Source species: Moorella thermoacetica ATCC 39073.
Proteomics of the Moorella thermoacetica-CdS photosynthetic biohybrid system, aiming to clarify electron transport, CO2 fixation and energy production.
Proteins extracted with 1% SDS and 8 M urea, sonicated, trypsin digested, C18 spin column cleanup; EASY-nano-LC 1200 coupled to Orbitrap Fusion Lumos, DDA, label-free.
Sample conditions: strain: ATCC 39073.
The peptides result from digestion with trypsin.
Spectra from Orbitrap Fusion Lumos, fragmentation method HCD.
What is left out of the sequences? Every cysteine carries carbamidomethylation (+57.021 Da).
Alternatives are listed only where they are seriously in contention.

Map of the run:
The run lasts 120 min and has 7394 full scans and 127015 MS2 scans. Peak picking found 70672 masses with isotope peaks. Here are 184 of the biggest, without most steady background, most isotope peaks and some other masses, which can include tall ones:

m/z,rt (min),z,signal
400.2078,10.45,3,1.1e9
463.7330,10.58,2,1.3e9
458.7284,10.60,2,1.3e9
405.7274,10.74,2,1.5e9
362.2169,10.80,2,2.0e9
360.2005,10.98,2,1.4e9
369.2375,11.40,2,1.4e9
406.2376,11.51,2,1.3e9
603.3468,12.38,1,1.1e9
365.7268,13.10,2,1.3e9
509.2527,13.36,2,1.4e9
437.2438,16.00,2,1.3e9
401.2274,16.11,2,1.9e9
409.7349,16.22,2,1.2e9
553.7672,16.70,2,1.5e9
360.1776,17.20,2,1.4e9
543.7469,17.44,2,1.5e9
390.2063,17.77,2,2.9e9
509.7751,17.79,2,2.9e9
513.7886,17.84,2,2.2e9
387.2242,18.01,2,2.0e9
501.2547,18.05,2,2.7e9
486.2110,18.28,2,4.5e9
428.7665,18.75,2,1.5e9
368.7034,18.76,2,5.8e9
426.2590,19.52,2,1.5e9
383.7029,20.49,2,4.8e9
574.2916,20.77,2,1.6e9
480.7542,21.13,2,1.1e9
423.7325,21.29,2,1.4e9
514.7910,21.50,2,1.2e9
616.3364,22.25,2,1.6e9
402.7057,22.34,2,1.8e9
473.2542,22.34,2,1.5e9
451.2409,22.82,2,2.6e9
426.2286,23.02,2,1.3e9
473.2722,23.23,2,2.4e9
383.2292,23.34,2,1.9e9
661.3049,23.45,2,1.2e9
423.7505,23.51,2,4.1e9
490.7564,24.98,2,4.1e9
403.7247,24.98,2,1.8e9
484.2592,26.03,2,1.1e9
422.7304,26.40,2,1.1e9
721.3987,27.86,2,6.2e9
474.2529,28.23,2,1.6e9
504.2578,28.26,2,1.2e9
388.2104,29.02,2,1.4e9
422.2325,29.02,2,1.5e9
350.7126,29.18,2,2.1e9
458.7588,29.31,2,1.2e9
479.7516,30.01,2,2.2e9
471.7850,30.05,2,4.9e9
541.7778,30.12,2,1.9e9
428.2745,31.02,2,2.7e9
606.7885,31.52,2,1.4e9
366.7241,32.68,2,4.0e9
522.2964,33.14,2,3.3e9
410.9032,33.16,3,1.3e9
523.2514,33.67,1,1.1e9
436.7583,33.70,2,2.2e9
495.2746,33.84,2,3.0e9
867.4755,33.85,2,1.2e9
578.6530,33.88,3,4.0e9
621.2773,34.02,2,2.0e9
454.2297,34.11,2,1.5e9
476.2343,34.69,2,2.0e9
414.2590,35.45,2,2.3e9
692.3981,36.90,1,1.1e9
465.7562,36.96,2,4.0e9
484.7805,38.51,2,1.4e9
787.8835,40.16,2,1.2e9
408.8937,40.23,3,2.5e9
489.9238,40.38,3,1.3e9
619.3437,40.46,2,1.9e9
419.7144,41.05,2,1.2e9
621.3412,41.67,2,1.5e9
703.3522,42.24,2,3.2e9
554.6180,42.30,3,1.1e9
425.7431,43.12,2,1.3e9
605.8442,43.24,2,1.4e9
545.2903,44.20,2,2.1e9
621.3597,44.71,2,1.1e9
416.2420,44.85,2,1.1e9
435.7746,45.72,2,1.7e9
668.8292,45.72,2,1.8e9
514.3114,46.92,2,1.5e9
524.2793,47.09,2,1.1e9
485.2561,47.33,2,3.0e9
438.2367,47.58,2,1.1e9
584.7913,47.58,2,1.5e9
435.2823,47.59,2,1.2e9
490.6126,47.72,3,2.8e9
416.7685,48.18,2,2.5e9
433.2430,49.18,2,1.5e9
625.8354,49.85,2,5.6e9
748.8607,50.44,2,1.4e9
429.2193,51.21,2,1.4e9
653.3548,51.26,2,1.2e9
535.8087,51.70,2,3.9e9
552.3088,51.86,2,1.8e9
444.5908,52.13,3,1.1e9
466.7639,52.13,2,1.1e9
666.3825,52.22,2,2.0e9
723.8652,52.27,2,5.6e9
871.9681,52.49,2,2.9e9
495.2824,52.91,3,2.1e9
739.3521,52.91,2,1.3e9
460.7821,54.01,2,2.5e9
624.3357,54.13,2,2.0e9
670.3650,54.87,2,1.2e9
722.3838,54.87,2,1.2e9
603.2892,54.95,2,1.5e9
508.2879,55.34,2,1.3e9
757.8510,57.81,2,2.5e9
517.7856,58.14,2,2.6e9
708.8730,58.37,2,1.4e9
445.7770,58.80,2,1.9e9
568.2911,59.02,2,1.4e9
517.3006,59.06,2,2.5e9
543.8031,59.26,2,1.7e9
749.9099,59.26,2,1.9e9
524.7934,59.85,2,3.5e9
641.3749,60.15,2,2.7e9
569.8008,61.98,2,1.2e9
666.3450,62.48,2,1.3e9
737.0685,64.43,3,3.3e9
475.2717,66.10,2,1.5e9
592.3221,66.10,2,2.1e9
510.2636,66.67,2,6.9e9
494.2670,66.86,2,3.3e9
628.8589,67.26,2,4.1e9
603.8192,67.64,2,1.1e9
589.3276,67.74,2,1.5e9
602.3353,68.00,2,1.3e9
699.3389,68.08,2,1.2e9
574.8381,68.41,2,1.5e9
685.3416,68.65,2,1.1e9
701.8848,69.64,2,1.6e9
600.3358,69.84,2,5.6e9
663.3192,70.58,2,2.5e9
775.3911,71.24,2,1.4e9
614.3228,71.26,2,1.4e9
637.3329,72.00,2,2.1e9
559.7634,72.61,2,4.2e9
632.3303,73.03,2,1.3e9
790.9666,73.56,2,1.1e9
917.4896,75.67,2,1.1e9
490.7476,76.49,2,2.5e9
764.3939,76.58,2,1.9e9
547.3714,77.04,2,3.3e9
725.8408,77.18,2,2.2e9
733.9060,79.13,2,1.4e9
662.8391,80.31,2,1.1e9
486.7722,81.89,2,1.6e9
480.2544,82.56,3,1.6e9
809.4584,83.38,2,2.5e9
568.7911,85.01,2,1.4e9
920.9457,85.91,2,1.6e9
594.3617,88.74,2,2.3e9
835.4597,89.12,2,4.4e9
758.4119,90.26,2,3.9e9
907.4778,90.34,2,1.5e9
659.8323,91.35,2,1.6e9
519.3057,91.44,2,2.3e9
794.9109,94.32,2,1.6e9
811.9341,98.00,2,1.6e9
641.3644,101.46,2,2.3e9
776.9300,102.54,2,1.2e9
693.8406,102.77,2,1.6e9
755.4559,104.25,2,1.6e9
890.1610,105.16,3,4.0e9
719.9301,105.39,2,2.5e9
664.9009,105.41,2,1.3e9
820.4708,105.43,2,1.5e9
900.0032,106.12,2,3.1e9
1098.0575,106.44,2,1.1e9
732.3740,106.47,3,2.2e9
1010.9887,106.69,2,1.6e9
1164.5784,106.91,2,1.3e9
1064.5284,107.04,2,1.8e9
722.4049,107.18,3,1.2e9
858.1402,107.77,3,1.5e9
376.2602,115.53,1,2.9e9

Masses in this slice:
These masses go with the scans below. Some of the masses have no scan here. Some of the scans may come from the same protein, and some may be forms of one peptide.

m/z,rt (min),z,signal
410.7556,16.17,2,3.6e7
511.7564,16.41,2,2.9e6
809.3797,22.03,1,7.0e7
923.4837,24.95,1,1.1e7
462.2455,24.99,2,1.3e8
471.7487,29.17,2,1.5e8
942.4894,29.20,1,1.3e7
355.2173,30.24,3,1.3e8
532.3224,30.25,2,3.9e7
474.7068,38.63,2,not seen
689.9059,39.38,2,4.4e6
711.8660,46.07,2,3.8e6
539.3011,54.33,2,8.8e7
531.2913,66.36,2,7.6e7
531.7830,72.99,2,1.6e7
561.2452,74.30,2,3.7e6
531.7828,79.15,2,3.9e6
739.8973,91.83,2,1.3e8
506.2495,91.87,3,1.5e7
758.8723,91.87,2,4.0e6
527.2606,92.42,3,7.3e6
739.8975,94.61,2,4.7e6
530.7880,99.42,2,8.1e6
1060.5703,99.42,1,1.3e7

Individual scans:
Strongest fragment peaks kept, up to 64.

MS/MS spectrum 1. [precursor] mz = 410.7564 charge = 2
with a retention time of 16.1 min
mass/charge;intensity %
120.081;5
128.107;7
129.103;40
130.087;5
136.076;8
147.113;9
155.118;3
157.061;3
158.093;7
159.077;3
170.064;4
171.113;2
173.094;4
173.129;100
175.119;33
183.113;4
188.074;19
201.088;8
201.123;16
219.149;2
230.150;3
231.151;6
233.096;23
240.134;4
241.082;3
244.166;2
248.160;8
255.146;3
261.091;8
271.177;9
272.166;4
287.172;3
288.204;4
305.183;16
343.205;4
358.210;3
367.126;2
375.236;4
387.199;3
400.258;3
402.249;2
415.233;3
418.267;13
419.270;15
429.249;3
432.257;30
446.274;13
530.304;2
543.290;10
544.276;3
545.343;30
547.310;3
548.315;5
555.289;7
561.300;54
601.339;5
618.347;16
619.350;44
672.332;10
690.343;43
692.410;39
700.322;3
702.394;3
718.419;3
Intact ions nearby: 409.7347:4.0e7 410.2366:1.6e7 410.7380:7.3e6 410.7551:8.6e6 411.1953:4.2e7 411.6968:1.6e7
What each peak is: 120.08 = imm. F, 158.09 = y1-NH3, 175.12 = y1, 271.18 = y2-NH3, 288.20 = y2, 358.21 = b3-NH3, 375.24 = b3, 429.25 = y4-NH3, 446.27 = y4, 545.34 = y5, 692.41 = y6
Leading candidate: KFVSAIR - high, 99%
From: 2-keto-3-deoxy-phosphogluconate aldolase (Moth_0420, Q2RLD8)
Probable second peptide in the scan: TVAELGTK, 2+, precursor 409.74. Ions: 147.11 = y1, 201.12 = b2, 248.16 = y2, 305.18 = y3, 418.27 = y4, 547.31 = y5, 618.35 = y6

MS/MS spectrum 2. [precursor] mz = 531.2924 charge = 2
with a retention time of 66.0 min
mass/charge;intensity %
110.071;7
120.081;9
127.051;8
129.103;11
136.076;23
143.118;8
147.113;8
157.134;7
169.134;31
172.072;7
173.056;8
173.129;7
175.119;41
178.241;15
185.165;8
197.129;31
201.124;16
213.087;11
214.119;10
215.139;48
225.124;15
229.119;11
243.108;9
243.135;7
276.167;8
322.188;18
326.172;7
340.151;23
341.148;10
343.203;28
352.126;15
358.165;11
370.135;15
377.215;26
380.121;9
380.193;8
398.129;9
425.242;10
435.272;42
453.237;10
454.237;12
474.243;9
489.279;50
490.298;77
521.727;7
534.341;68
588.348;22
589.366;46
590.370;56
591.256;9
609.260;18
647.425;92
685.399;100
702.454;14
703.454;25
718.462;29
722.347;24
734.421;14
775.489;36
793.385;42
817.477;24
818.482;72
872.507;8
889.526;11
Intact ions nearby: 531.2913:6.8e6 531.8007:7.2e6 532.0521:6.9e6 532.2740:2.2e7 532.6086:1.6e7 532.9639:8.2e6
What each peak is: 120.08 = imm. F, 173.06 = b2, 175.12 = y1, 243.11 = internal NGA, 322.19 = y2, 398.13 = b5-NH3, 435.27 = y3, 534.34 = y4, 647.43 = y5, 718.46 = y6, 775.49 = y7, 872.51 = y8-NH3, 889.53 = y8
Leading candidate: GDNGALVIFR - high, 99%
From: ACT domain protein (Moth_0514, Q2RL45)
Probable second peptide in the scan: ELDLVLTTR, 2+, precursor 530.31. Ions: 243.14 = b2, 276.17 = y2, 377.22 = y3, 490.30 = y4, 589.37 = y5, 702.45 = y6, 817.48 = y7

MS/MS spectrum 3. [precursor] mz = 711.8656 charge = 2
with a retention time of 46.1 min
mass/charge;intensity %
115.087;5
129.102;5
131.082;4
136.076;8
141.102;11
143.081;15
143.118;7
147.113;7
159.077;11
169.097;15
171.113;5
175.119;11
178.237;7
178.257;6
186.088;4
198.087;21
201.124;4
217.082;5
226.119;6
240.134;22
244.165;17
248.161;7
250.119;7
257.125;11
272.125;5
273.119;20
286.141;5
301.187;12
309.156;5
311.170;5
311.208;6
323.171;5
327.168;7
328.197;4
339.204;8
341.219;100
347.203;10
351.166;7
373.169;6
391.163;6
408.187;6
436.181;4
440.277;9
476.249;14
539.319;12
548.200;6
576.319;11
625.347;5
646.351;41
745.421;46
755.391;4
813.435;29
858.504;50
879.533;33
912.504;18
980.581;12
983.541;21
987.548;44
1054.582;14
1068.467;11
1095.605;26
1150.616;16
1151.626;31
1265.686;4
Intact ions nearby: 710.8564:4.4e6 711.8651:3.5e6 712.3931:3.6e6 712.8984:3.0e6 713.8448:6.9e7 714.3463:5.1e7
What each peak is: 131.08 = a2, 136.08 = imm. Y, 143.12 = imm. K(ac), 159.08 = b2, 175.12 = y1, 273.12 = b3, 347.20 = y3, 408.19 = a4, 436.18 = b4, 476.25 = y4, 548.20 = b5-NH3, 646.35 = y5, 745.42 = y6, 858.50 = y7, 987.55 = y8, 1150.62 = y9
Leading candidate: TGNYELVK[Acetyl]ETAR - fairly high, 90%
From: 2-keto-3-deoxy-phosphogluconate aldolase (Moth_0420, Q2RLD8)

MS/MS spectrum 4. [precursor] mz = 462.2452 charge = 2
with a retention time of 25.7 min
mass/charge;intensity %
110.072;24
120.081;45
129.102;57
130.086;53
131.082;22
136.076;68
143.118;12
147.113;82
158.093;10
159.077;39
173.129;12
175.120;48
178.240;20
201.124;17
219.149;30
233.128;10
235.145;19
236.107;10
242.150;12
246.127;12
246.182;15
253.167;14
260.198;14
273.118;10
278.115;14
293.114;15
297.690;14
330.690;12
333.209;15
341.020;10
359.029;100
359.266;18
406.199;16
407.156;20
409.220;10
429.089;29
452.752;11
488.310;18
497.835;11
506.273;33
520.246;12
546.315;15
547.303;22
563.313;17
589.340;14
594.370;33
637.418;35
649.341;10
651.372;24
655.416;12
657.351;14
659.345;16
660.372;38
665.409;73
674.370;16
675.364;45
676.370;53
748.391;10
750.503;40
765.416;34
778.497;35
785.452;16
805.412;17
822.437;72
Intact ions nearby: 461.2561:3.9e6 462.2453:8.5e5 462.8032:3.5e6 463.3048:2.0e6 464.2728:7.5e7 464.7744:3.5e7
Compared with scan 3, the neutral mass is about 499.24 Da lighter. Recurring here: scan 3's b2 and b3. Shifted by that mass: that scan's y5 to 147.11 (y1 here), y6 to 246.18 (y2 here), y7 to 359.27 (y3 here), y8 to 488.31 (y4 here), y9 to 651.37 (y5 here).
What each peak is: 129.10 = y1-H2O, 130.09 = y1-NH3, 131.08 = a2, 136.08 = imm. Y, 147.11 = y1, 159.08 = b2, 246.18 = y2, 273.12 = b3, 359.27 = y3, 406.20 = internal YEL, 407.16 = internal NYE, 488.31 = y4, 651.37 = y5, 748.39 = y6-NH3, 765.42 = y6, 805.41 = y7-NH3, 822.44 = y7
Leading candidate: TGNYELVK - high, 99%
From: 2-keto-3-deoxy-phosphogluconate aldolase (Moth_0420, Q2RLD8)

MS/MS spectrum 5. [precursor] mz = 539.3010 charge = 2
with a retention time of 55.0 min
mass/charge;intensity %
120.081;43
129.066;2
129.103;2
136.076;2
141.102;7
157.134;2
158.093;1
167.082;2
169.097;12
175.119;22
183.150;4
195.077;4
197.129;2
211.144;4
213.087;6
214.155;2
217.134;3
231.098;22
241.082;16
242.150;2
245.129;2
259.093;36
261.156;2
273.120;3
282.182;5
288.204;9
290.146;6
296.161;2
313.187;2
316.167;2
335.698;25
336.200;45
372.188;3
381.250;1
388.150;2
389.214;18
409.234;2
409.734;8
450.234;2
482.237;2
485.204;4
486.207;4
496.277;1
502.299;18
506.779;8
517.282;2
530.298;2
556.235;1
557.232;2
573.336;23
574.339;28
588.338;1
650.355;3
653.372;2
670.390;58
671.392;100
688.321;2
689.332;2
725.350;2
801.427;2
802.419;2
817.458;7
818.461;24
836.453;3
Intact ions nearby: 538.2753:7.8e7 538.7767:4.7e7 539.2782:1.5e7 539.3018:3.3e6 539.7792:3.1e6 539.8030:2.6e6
What each peak is: 120.08 = imm. F, 129.10 = y1-H2O, 214.16 = a2, 242.15 = b2, 261.16 = y2, 372.19 = y3-H2O, 530.30 = parent-H2O^2, 650.36 = y5, 670.39 = b6-H2O, 817.46 = b7, 836.45 = y7
Leading candidate: QISVFLENK - fairly high, 85%
From: ACT domain protein (Moth_0514, Q2RL45)

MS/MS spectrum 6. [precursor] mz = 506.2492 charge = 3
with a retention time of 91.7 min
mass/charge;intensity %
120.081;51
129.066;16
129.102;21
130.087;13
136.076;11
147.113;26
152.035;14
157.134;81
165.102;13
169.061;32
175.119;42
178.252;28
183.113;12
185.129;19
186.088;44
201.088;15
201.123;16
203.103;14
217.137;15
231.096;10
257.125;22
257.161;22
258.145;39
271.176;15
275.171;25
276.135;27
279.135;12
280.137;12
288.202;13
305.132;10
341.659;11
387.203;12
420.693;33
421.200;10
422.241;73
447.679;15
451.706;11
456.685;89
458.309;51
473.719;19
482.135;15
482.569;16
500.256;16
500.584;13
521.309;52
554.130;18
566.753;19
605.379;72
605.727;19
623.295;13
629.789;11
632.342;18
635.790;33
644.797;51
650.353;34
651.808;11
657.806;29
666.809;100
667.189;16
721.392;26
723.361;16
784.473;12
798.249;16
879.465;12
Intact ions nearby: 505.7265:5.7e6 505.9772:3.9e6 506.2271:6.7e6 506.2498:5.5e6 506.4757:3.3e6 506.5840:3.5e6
What each peak is: 120.08 = imm. F, 157.13 = a2, 175.12 = y1, 185.13 = b2, 271.18 = y2-NH3, 288.20 = y2, 458.31 = y4, 482.57 = y13^3, 566.75 = y10^2, 605.38 = y5, 623.30 = y11^2, 657.81 = y12-H2O^2, 666.81 = y12^2
Leading candidate: ALSIADTSDFGILR plus a calcium ion in place of two protons (+37.947 Da), site not determined - fairly high, 90%
From: ACT domain protein (Moth_0514, Q2RL45)

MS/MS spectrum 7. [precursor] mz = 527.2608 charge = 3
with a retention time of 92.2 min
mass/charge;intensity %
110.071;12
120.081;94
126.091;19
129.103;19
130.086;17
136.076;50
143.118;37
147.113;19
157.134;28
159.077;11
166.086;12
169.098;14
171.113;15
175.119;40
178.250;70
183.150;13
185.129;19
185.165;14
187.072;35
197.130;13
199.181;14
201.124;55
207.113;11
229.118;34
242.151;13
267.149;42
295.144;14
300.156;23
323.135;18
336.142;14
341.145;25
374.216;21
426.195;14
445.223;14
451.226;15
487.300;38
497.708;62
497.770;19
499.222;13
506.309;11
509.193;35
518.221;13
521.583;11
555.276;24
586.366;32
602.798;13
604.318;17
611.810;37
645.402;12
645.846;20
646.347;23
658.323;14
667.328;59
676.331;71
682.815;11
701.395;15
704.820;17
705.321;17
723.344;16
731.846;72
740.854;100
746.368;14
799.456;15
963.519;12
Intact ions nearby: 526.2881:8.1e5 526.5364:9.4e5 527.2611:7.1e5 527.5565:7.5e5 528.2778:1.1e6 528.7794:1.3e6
What each peak is: 175.12 = y1, 201.12 = a2, 229.12 = b2, 300.16 = internal AID, 374.22 = y3, 451.23 = y12^3, 487.30 = y4, 521.58 = parent-NH3^3, 586.37 = y5, 602.80 = y11-H2O^2, 611.81 = y11^2, 667.33 = y12-H2O^2, 676.33 = y12^2, 701.40 = y6, 731.85 = y13-H2O^2, 740.85 = y13^2
Leading candidate: VEELDAAIDVLQAR + a calcium ion in place of two protons (+37.947 Da) (site open) - fairly high, 90%
From: ACT domain protein (Moth_0514, Q2RL45)

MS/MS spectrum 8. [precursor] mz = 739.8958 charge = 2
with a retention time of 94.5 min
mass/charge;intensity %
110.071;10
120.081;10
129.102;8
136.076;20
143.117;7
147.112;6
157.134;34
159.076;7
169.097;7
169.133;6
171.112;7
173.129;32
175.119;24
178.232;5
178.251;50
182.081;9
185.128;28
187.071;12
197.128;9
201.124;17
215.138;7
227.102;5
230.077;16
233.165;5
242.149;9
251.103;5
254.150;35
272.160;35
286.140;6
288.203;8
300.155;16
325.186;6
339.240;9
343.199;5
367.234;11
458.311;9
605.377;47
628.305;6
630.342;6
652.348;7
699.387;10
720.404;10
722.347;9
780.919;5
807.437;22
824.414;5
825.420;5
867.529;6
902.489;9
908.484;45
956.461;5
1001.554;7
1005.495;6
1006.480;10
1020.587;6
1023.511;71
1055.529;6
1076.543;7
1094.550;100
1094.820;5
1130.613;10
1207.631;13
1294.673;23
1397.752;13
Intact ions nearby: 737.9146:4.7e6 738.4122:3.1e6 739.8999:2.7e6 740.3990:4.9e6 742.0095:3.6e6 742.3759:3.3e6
Against scan 6, the neutral mass is about 37.95 Da lighter. Recurring here: scan 6's b2, y1, y2, y4 and y5.
What each peak is: 120.08 = imm. F, 143.12 = internal GI-CO, 157.13 = a2, 171.11 = internal GI, 173.13 = internal LS-CO, 175.12 = y1, 185.13 = b2, 201.12 = internal LS, 254.15 = b3-H2O, 272.16 = b3, 288.20 = y2, 367.23 = b4-H2O, 458.31 = y4, 605.38 = y5, 720.40 = y6, 807.44 = y7, 908.48 = y8, 1005.50 = y9-H2O, 1006.48 = y9-NH3, 1023.51 = y9, 1076.54 = y10-H2O, 1094.55 = y10, 1207.63 = y11, 1294.67 = y12
Leading candidate: ALSIADTSDFGILR - high, 99%
From: ACT domain protein (Moth_0514, Q2RL45)
Probable second peptide in the scan: DALAAVDYPAVEVHLSNIYR, 3+, precursor 739.38. Ions: 187.07 = b2, 300.16 = b3, 902.49 = y7, 1001.55 = y8, 1397.75 = y12

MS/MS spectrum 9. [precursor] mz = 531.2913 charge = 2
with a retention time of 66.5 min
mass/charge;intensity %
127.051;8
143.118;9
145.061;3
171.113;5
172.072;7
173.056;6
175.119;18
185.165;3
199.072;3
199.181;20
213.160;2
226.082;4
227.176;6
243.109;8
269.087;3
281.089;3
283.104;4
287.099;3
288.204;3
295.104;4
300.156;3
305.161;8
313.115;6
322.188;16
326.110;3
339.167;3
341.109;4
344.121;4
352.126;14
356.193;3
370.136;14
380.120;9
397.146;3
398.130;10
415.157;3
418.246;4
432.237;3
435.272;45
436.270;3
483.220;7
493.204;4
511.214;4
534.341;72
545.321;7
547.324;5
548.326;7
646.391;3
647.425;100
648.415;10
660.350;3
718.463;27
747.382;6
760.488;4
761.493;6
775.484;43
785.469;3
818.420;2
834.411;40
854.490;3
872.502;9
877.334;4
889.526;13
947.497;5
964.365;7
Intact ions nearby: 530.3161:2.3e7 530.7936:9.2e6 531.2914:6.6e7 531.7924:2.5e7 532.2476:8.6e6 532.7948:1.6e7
Same precursor as scan 2 and at about the same time. Recurring here: that scan's y1, y2, y3, y4, y5, y6, y7 and y8.
What each peak is: 145.06 = a2, 172.07 = internal NG, 173.06 = b2, 175.12 = y1, 185.17 = internal LV-CO, 213.16 = internal LV, 243.11 = internal NGA, 269.09 = b3-H2O, 287.10 = b3, 305.16 = y2-NH3, 322.19 = y2, 326.11 = b4-H2O, 344.12 = b4, 356.19 = internal NGAL, 397.15 = b5-H2O, 398.13 = b5-NH3, 415.16 = b5, 418.25 = y3-NH3, 435.27 = y3, 511.21 = b6-NH3, 534.34 = y4, 647.43 = y5, 718.46 = y6, 775.48 = y7, 872.50 = y8-NH3, 889.53 = y8
Leading candidate: GDNGALVIFR - high, 99%
From: ACT domain protein (Moth_0514, Q2RL45)

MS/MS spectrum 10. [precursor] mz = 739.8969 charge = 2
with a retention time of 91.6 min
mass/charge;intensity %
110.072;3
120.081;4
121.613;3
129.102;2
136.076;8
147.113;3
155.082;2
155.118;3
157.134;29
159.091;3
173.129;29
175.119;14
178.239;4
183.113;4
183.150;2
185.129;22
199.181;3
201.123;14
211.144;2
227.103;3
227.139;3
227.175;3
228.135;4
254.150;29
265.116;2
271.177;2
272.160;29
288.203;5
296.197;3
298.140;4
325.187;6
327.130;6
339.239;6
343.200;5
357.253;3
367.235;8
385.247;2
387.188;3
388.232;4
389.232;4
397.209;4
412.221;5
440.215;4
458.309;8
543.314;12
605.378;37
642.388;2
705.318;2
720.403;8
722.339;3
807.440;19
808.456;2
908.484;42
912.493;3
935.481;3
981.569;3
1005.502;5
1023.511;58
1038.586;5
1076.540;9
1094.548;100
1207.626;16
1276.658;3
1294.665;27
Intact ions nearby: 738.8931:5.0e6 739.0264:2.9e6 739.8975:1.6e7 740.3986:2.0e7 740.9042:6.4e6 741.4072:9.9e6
The same precursor as scan 8, but 3 min earlier. Shared peaks include that scan's y5, y6, y7, y8, y9, y10, y11 and y12.
What each peak is: 120.08 = imm. F, 157.13 = a2, 173.13 = internal LS-CO, 175.12 = y1, 183.11 = internal LS-H2O, 185.13 = b2, 199.18 = internal IL-CO, 201.12 = internal LS, 227.18 = internal IL, 254.15 = b3-H2O, 271.18 = y2-NH3, 272.16 = b3, 288.20 = y2, 357.25 = a4, 367.24 = b4-H2O, 385.25 = b4, 387.19 = internal SIAD, 458.31 = y4, 605.38 = y5, 720.40 = y6, 807.44 = y7, 908.48 = y8, 1005.50 = y9-H2O, 1023.51 = y9, 1076.54 = y10-H2O, 1094.55 = y10, 1207.63 = y11, 1276.66 = y12-H2O, 1294.67 = y12
Leading candidate: ALSIADTSDFGILR - high, 99%
From: ACT domain protein (Moth_0514, Q2RL45)

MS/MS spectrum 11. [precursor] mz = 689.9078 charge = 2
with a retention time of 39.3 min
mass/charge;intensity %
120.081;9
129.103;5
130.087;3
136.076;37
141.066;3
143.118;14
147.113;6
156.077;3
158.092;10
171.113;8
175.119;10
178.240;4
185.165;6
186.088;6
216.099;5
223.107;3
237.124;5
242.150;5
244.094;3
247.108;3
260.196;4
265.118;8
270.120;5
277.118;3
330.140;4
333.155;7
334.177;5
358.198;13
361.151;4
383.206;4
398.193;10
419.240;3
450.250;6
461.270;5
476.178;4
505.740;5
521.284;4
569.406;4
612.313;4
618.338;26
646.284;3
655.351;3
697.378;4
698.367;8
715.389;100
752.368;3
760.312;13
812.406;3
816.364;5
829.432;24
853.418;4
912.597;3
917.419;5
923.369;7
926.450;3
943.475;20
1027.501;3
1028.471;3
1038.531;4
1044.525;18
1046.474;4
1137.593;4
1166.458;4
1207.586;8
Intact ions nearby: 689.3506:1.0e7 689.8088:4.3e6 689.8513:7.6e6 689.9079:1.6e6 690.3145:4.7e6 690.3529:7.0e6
What each peak is: none
Leading candidate: no peptide assigned
A peptide near this m/z would explain some peaks: AVYTNNPPAGAFR, 2+, precursor 689.35. Ions: 171.11 = b2, 175.12 = y1, 334.18 = b3, 521.28 = y5, 618.34 = y6, 715.39 = y7, 829.43 = y8, 943.48 = y9, 1044.53 = y10, 1207.59 = y11

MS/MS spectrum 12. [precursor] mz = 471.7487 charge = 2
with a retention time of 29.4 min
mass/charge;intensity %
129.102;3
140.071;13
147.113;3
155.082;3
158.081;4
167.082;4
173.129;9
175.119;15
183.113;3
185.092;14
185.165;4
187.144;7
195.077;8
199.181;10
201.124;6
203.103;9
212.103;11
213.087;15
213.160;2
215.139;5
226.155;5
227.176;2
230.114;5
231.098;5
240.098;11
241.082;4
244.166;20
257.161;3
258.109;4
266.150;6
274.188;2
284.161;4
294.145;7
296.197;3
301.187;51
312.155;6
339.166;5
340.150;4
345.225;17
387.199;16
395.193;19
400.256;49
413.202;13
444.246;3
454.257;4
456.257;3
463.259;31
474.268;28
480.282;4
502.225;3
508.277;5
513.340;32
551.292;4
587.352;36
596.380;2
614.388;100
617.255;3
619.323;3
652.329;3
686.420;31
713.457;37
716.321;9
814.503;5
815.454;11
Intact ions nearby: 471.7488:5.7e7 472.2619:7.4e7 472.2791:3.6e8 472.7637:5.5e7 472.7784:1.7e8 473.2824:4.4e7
What each peak is: 175.12 = y1, 199.18 = a2, 227.18 = b2, 387.20 = y3, 502.23 = y4, 617.26 = y5, 716.32 = y6
Leading candidate: LIVDDPDR - fairly high, 90%
From: ACT domain protein (Moth_0514, Q2RL45)
Probable second peptide in the scan: ETVTIVGPK, 2+, precursor 472.28. Ions: 147.11 = y1, 231.10 = b2, 244.17 = y2, 301.19 = y3, 400.26 = y4, 513.34 = y5, 614.39 = y6, 713.46 = y7, 814.50 = y8

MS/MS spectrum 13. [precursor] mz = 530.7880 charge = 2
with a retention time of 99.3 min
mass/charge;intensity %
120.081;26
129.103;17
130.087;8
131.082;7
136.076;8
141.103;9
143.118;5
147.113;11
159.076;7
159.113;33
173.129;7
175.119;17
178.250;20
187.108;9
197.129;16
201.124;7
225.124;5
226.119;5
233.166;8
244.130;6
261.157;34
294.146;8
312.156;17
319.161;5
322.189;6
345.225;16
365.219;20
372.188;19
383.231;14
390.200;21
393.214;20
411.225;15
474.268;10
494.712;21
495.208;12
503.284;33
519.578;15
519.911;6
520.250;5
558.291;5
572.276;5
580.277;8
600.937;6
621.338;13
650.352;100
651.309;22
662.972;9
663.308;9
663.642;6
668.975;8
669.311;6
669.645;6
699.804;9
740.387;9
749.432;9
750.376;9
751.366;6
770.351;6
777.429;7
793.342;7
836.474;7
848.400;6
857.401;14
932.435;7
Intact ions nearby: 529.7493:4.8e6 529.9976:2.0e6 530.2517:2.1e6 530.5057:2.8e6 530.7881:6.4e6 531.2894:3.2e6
Relative to scan 5, the neutral mass is about 17.03 Da lighter. The peaks in common include scan 5's y2 and y5. Shifted by that mass: scan 5's b2 to 225.12.
What each peak is: 120.08 = imm. F, 129.10 = y1-H2O, 130.09 = y1-NH3, 147.11 = y1, 159.11 = internal SV-CO, 173.13 = internal IS-CO, 187.11 = internal SV, 197.13 = a2, 201.12 = internal IS, 225.12 = b2, 244.13 = y2-NH3, 261.16 = y2, 294.15 = b3-H2O, 312.16 = b3, 372.19 = y3-H2O, 383.23 = a4, 390.20 = y3, 393.21 = b4-H2O, 411.23 = b4, 503.28 = y4, 558.29 = b5, 650.35 = y5
Leading candidate: [Gln->pyro-Glu]-QISVFLENK - high, 99%
From: ACT domain protein (Moth_0514, Q2RL45)

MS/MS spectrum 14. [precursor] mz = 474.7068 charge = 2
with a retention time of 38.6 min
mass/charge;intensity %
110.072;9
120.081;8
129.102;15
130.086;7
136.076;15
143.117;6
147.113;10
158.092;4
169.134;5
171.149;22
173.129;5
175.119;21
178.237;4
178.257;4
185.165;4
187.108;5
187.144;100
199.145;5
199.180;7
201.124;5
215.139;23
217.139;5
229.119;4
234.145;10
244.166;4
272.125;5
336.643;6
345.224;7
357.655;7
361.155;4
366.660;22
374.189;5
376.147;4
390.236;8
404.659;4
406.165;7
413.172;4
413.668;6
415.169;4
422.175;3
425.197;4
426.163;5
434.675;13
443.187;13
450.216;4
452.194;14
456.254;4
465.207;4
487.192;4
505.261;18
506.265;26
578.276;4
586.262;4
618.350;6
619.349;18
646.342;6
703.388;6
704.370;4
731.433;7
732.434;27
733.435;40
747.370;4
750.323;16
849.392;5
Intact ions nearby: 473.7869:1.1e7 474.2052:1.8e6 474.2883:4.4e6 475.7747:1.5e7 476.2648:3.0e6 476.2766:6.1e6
What each peak is: none
Leading candidate: no reliable match

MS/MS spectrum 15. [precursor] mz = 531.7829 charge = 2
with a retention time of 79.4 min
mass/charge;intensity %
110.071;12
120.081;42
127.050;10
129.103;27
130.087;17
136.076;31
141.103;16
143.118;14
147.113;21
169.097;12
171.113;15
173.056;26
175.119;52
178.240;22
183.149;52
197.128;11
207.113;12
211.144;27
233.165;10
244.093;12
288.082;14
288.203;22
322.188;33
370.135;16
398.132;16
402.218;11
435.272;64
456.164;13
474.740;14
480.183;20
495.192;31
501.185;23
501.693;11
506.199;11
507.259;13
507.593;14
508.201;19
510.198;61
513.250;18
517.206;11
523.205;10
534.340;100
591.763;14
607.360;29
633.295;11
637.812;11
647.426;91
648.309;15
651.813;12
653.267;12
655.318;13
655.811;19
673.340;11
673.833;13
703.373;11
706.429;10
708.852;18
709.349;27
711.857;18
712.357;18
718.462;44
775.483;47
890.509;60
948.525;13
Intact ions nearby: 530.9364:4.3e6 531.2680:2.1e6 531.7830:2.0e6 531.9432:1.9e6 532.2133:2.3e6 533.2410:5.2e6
Relative to scan 2, this peptide measures about 0.98 Da heavier. The peaks in common include scan 2's b2, y1, y2, y3, y4, y5, y6 and y7. Shifted by that mass: scan 2's y8 to 890.51.
What each peak is: 120.08 = imm. F, 173.06 = b2, 175.12 = y1, 244.09 = internal N[Deamidated]GA, 288.08 = b3, 322.19 = y2, 398.13 = b5-H2O, 435.27 = y3, 534.34 = y4, 647.43 = y5, 718.46 = y6, 775.48 = y7, 890.51 = y8
Leading candidate: GDN[Deamidated]GALVIFR - high, 99%
From: ACT domain protein (Moth_0514, Q2RL45)

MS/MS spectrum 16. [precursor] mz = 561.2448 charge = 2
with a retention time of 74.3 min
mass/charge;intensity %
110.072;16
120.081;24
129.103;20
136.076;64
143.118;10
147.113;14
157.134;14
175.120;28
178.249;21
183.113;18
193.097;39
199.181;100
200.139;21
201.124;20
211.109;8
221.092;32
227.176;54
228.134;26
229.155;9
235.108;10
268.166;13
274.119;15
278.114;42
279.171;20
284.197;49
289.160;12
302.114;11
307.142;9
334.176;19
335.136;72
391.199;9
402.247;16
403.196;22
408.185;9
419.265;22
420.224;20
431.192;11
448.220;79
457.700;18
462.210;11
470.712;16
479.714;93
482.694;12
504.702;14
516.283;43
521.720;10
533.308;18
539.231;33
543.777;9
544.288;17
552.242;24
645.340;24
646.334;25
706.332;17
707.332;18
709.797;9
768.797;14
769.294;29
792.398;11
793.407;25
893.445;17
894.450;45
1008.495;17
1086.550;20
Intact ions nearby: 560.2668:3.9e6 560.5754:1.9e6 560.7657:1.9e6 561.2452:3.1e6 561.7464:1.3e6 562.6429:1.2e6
What each peak is: none
Leading candidate: unknown

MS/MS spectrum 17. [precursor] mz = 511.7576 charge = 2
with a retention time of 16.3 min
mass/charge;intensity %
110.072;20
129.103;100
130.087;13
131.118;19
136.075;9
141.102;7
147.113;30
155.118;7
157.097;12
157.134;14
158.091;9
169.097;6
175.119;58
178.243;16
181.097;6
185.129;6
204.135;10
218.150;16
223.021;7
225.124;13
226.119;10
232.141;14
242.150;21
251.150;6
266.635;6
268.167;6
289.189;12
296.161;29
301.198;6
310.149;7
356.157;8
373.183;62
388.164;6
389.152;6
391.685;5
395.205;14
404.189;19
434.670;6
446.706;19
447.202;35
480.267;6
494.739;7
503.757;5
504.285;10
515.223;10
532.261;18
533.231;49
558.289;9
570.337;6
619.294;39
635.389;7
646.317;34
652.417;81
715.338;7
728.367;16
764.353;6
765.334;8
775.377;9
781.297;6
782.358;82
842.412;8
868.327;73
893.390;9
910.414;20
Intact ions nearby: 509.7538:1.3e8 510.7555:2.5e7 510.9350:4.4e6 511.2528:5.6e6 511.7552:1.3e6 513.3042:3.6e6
What each peak is: none
Leading candidate: not identified

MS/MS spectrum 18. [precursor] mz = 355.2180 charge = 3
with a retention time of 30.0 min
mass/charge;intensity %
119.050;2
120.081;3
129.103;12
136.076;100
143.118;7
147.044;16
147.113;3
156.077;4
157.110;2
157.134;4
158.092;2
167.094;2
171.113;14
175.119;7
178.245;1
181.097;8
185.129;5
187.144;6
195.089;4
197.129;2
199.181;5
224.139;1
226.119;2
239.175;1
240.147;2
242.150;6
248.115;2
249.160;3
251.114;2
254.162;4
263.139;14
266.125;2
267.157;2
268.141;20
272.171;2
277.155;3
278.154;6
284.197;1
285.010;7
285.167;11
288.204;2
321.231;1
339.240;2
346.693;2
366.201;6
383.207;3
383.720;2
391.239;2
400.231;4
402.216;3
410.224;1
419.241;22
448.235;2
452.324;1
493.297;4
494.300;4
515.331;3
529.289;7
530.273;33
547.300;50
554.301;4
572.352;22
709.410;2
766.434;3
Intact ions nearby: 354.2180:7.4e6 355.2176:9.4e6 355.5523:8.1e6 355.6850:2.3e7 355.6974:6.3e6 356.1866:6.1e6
What each peak is: 157.11 = y1-H2O, 158.09 = y1-NH3, 175.12 = y1, 199.18 = a2, 288.20 = y2, 346.69 = y6-NH3^2, 383.72 = y7^2, 419.24 = y8^2, 515.33 = y4, 572.35 = y5, 709.41 = y6, 766.43 = y7
Leading candidate: LLAGHGINIR - fairly high, 90%
From: ACT domain protein (Moth_0514, Q2RL45)

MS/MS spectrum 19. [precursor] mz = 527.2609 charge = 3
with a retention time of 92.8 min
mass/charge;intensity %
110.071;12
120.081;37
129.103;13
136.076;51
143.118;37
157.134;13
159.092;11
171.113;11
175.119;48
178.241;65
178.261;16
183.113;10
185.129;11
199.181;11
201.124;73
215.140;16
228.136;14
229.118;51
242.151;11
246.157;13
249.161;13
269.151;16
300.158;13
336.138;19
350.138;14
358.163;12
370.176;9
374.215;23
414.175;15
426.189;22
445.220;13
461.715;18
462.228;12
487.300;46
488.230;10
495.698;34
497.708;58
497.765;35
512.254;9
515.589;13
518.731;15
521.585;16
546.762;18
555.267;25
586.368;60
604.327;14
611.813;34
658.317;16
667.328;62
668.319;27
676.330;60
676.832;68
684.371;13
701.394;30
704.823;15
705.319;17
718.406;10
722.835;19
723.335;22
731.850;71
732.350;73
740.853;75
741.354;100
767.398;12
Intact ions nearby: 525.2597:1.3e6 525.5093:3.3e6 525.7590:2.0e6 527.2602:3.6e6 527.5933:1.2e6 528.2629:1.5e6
The same precursor as scan 7. A modification may sit on another residue here, which would move the fragments between the two sites. The peaks in common include that scan's b2, y1, y3, y4, y5, y11^2, y12^2 and y13^2.
What each peak is: 157.13 = internal AI-CO, 175.12 = y1, 185.13 = internal AI, 201.12 = a2, 229.12 = b2, 242.15 = internal LQ, 246.16 = y2, 300.16 = internal LDA, 358.16 = b3, 370.18 = y6^2, 374.22 = y3, 487.30 = y4, 521.59 = parent-NH3^3, 555.27 = y10^2, 586.37 = y5, 611.81 = y11^2, 667.33 = y12-H2O^2, 676.33 = y12^2, 676.83 = y12^2 M+1, 731.85 = y13-H2O^2, 732.35 = y13-H2O^2 M+1, 740.85 = y13^2, 741.35 = y13^2 M+1
Leading candidate: VEELDAAIDVLQAR and a calcium ion in place of two protons (+37.947 Da), position not fixed by the fragments - fairly high, 90%
From: ACT domain protein (Moth_0514, Q2RL45)

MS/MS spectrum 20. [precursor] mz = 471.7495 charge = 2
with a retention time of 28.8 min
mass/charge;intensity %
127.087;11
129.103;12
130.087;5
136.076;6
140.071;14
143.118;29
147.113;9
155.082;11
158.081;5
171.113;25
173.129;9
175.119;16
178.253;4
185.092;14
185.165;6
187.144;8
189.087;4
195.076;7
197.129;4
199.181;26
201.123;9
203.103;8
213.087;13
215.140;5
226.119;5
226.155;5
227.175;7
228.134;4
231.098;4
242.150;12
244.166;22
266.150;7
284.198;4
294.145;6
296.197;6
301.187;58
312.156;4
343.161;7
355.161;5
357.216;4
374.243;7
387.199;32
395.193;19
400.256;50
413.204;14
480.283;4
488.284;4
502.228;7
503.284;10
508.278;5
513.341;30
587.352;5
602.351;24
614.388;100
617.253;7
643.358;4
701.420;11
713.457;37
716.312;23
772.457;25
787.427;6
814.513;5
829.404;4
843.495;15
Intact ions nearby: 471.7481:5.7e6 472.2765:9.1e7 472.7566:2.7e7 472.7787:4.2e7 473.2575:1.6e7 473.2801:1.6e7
Same precursor as scan 12. Shared peaks include scan 12's b2, y1, y3, y4 and y5.
What each peak is: 175.12 = y1, 199.18 = a2, 227.18 = b2, 387.20 = y3, 502.23 = y4, 617.25 = y5, 829.40 = y7
Leading candidate: LIVDDPDR - fairly high, 90%
From: ACT domain protein (Moth_0514, Q2RL45)
Probable second peptide in the scan: ETVTIVGPK, 2+, precursor 472.28. Ions: 147.11 = y1, 231.10 = b2, 244.17 = y2, 301.19 = y3, 400.26 = y4, 513.34 = y5, 614.39 = y6, 713.46 = y7

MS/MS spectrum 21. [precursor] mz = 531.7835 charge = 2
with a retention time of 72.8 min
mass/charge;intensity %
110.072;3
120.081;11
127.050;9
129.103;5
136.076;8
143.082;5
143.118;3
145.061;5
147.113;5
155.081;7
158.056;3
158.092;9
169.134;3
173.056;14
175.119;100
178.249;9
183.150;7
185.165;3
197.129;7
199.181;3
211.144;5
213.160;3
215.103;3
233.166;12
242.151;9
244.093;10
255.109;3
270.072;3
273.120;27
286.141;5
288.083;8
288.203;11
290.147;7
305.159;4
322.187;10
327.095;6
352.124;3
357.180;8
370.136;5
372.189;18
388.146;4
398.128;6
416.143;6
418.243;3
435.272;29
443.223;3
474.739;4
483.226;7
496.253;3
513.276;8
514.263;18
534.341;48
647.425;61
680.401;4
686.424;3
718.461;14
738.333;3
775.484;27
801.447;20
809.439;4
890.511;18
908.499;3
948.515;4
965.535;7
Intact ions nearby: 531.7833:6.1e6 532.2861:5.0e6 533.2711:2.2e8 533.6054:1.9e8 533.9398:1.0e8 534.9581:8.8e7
Same precursor as scan 15, but 7 min earlier. Recurring here: that scan's y1, y2, y3, y4, y5, y6, y7 and y8.
What each peak is: 120.08 = imm. F, 145.06 = a2, 158.09 = y1-NH3, 173.06 = b2, 175.12 = y1, 185.17 = internal LV-CO, 213.16 = internal LV, 242.15 = internal GAL, 244.09 = internal N[Deamidated]GA, 270.07 = b3-H2O, 288.08 = b3, 305.16 = y2-NH3, 322.19 = y2, 327.10 = b4-H2O, 357.18 = internal N[Deamidated]GAL, 388.15 = a5, 398.13 = b5-H2O, 416.14 = b5, 418.24 = y3-NH3, 435.27 = y3, 534.34 = y4, 647.43 = y5, 718.46 = y6, 775.48 = y7, 890.51 = y8
Leading candidate: GDN[Deamidated]GALVIFR - high, 99%
From: ACT domain protein (Moth_0514, Q2RL45)

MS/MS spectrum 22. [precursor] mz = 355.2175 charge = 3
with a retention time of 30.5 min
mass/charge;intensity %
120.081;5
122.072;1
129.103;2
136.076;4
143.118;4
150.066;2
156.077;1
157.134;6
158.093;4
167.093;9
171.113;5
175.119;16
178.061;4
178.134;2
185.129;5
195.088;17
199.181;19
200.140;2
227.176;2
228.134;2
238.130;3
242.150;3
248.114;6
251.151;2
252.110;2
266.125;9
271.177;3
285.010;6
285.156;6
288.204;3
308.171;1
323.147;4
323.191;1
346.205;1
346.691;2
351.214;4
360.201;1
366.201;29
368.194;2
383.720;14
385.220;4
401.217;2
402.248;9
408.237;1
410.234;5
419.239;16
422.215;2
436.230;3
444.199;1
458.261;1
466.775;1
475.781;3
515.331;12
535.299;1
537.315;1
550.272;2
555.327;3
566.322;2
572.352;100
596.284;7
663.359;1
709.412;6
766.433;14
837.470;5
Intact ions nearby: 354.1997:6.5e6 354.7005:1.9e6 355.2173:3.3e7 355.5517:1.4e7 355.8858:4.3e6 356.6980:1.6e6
The same precursor as scan 18 and at about the same time. Recurring here: scan 18's y1, y2, y4, y5, y6, y7, y7^2 and y8^2.
What each peak is: 143.12 = internal GI-CO, 157.13 = internal LA-CO, 158.09 = y1-NH3, 167.09 = internal GH-CO, 171.11 = internal GI, 175.12 = y1, 185.13 = internal LA, 195.09 = internal GH, 199.18 = a2, 200.14 = internal IN-CO, 227.18 = b2, 228.13 = internal IN, 242.15 = internal LAG, 252.11 = internal GHG, 266.13 = internal AGH, 271.18 = y2-NH3, 285.16 = internal GIN, 288.20 = y2, 308.17 = internal HGI, 323.15 = internal AGHG, 383.72 = y7^2, 385.22 = y3-NH3, 402.25 = y3, 419.24 = y8^2, 422.22 = internal HGIN, 475.78 = y9^2, 515.33 = y4, 555.33 = y5-NH3, 572.35 = y5, 709.41 = y6, 766.43 = y7, 837.47 = y8
Leading candidate: LLAGHGINIR - high, 99%
From: ACT domain protein (Moth_0514, Q2RL45)

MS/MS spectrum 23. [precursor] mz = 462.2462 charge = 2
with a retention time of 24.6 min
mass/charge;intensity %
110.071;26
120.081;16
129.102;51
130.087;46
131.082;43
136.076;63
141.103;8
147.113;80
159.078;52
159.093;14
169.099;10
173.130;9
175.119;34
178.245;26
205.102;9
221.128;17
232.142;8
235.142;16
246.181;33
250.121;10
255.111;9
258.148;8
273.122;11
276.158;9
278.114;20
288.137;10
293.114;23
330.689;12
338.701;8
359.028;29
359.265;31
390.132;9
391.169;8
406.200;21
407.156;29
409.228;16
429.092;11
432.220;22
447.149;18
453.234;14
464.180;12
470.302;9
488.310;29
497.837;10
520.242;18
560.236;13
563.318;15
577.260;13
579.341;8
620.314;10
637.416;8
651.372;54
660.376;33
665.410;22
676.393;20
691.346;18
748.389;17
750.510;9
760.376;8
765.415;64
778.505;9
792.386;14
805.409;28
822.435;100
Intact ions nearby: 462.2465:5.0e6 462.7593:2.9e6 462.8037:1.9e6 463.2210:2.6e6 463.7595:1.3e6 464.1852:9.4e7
The same precursor as scan 4. The peaks in common include that scan's b3, y1, y2, y3, y4, y5, y6 and y7.
What each peak is: 129.10 = y1-H2O, 130.09 = y1-NH3, 131.08 = a2, 136.08 = imm. Y, 147.11 = y1, 159.08 = b2, 246.18 = y2, 250.12 = internal NY-CO, 255.11 = b3-H2O, 273.12 = b3, 278.11 = internal NY, 293.11 = internal YE, 359.27 = y3, 406.20 = internal YEL, 407.16 = internal NYE, 464.18 = internal GNYE, 470.30 = y4-H2O, 488.31 = y4, 520.24 = internal NYEL, 651.37 = y5, 748.39 = y6-NH3, 765.42 = y6, 805.41 = y7-NH3, 822.44 = y7
Leading candidate: TGNYELVK - high, 99%
From: 2-keto-3-deoxy-phosphogluconate aldolase (Moth_0420, Q2RLD8)

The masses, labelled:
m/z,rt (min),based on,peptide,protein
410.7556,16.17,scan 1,KFVSAIR,2-keto-3-deoxy-phosphogluconate aldolase (Q2RLD8)
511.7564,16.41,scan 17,unknown,-
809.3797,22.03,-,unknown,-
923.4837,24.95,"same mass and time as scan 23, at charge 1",TGNYELVK,2-keto-3-deoxy-phosphogluconate aldolase (Q2RLD8)
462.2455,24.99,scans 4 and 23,TGNYELVK,2-keto-3-deoxy-phosphogluconate aldolase (Q2RLD8)
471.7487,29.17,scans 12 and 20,LIVDDPDR,ACT domain protein (Q2RL45)
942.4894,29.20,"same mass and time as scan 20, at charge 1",LIVDDPDR,ACT domain protein (Q2RL45)
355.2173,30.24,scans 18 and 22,LLAGHGINIR,ACT domain protein (Q2RL45)
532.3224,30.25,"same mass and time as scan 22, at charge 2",LLAGHGINIR,ACT domain protein (Q2RL45)
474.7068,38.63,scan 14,unknown,-
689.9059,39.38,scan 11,unknown,-
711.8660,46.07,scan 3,TGNYELVK[Acetyl]ETAR,2-keto-3-deoxy-phosphogluconate aldolase (Q2RLD8)
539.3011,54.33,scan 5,QISVFLENK,ACT domain protein (Q2RL45)
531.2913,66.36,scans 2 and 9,GDNGALVIFR,ACT domain protein (Q2RL45)
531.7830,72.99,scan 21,GDN[Deamidated]GALVIFR,ACT domain protein (Q2RL45)
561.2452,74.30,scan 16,unknown,-
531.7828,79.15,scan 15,GDN[Deamidated]GALVIFR,ACT domain protein (Q2RL45)
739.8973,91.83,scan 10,ALSIADTSDFGILR,ACT domain protein (Q2RL45)
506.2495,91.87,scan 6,"ALSIADTSDFGILR plus a calcium ion in place of two protons (+37.947 Da), site not determined",ACT domain protein (Q2RL45)
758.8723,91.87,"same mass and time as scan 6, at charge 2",ALSIADTSDFGILR + a calcium ion in place of two protons (+37.947 Da) (site open),ACT domain protein (Q2RL45)
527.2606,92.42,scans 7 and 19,"VEELDAAIDVLQAR and a calcium ion in place of two protons (+37.947 Da), position not fixed by the fragments",ACT domain protein (Q2RL45)
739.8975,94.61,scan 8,ALSIADTSDFGILR,ACT domain protein (Q2RL45)
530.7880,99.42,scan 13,[Gln->pyro-Glu]-QISVFLENK,ACT domain protein (Q2RL45)
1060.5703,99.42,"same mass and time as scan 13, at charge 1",[Gln->pyro-Glu]-QISVFLENK,ACT domain protein (Q2RL45)

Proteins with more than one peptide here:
- Scans 1, 3, 4 and 23: 3 peptides of 2-keto-3-deoxy-phosphogluconate aldolase (Moth_0420, Q2RLD8). These scans cover residues 191-209 of its 214 residues.
- Scans 2, 5, 6, 7, 8, 9, 10, 12, 13, 15, 18, 19, 20, 21 and 22: 6 peptides of ACT domain protein (Moth_0514, Q2RL45). These scans cover residues 5-13, 23-54 and 107-130 of its 143 residues.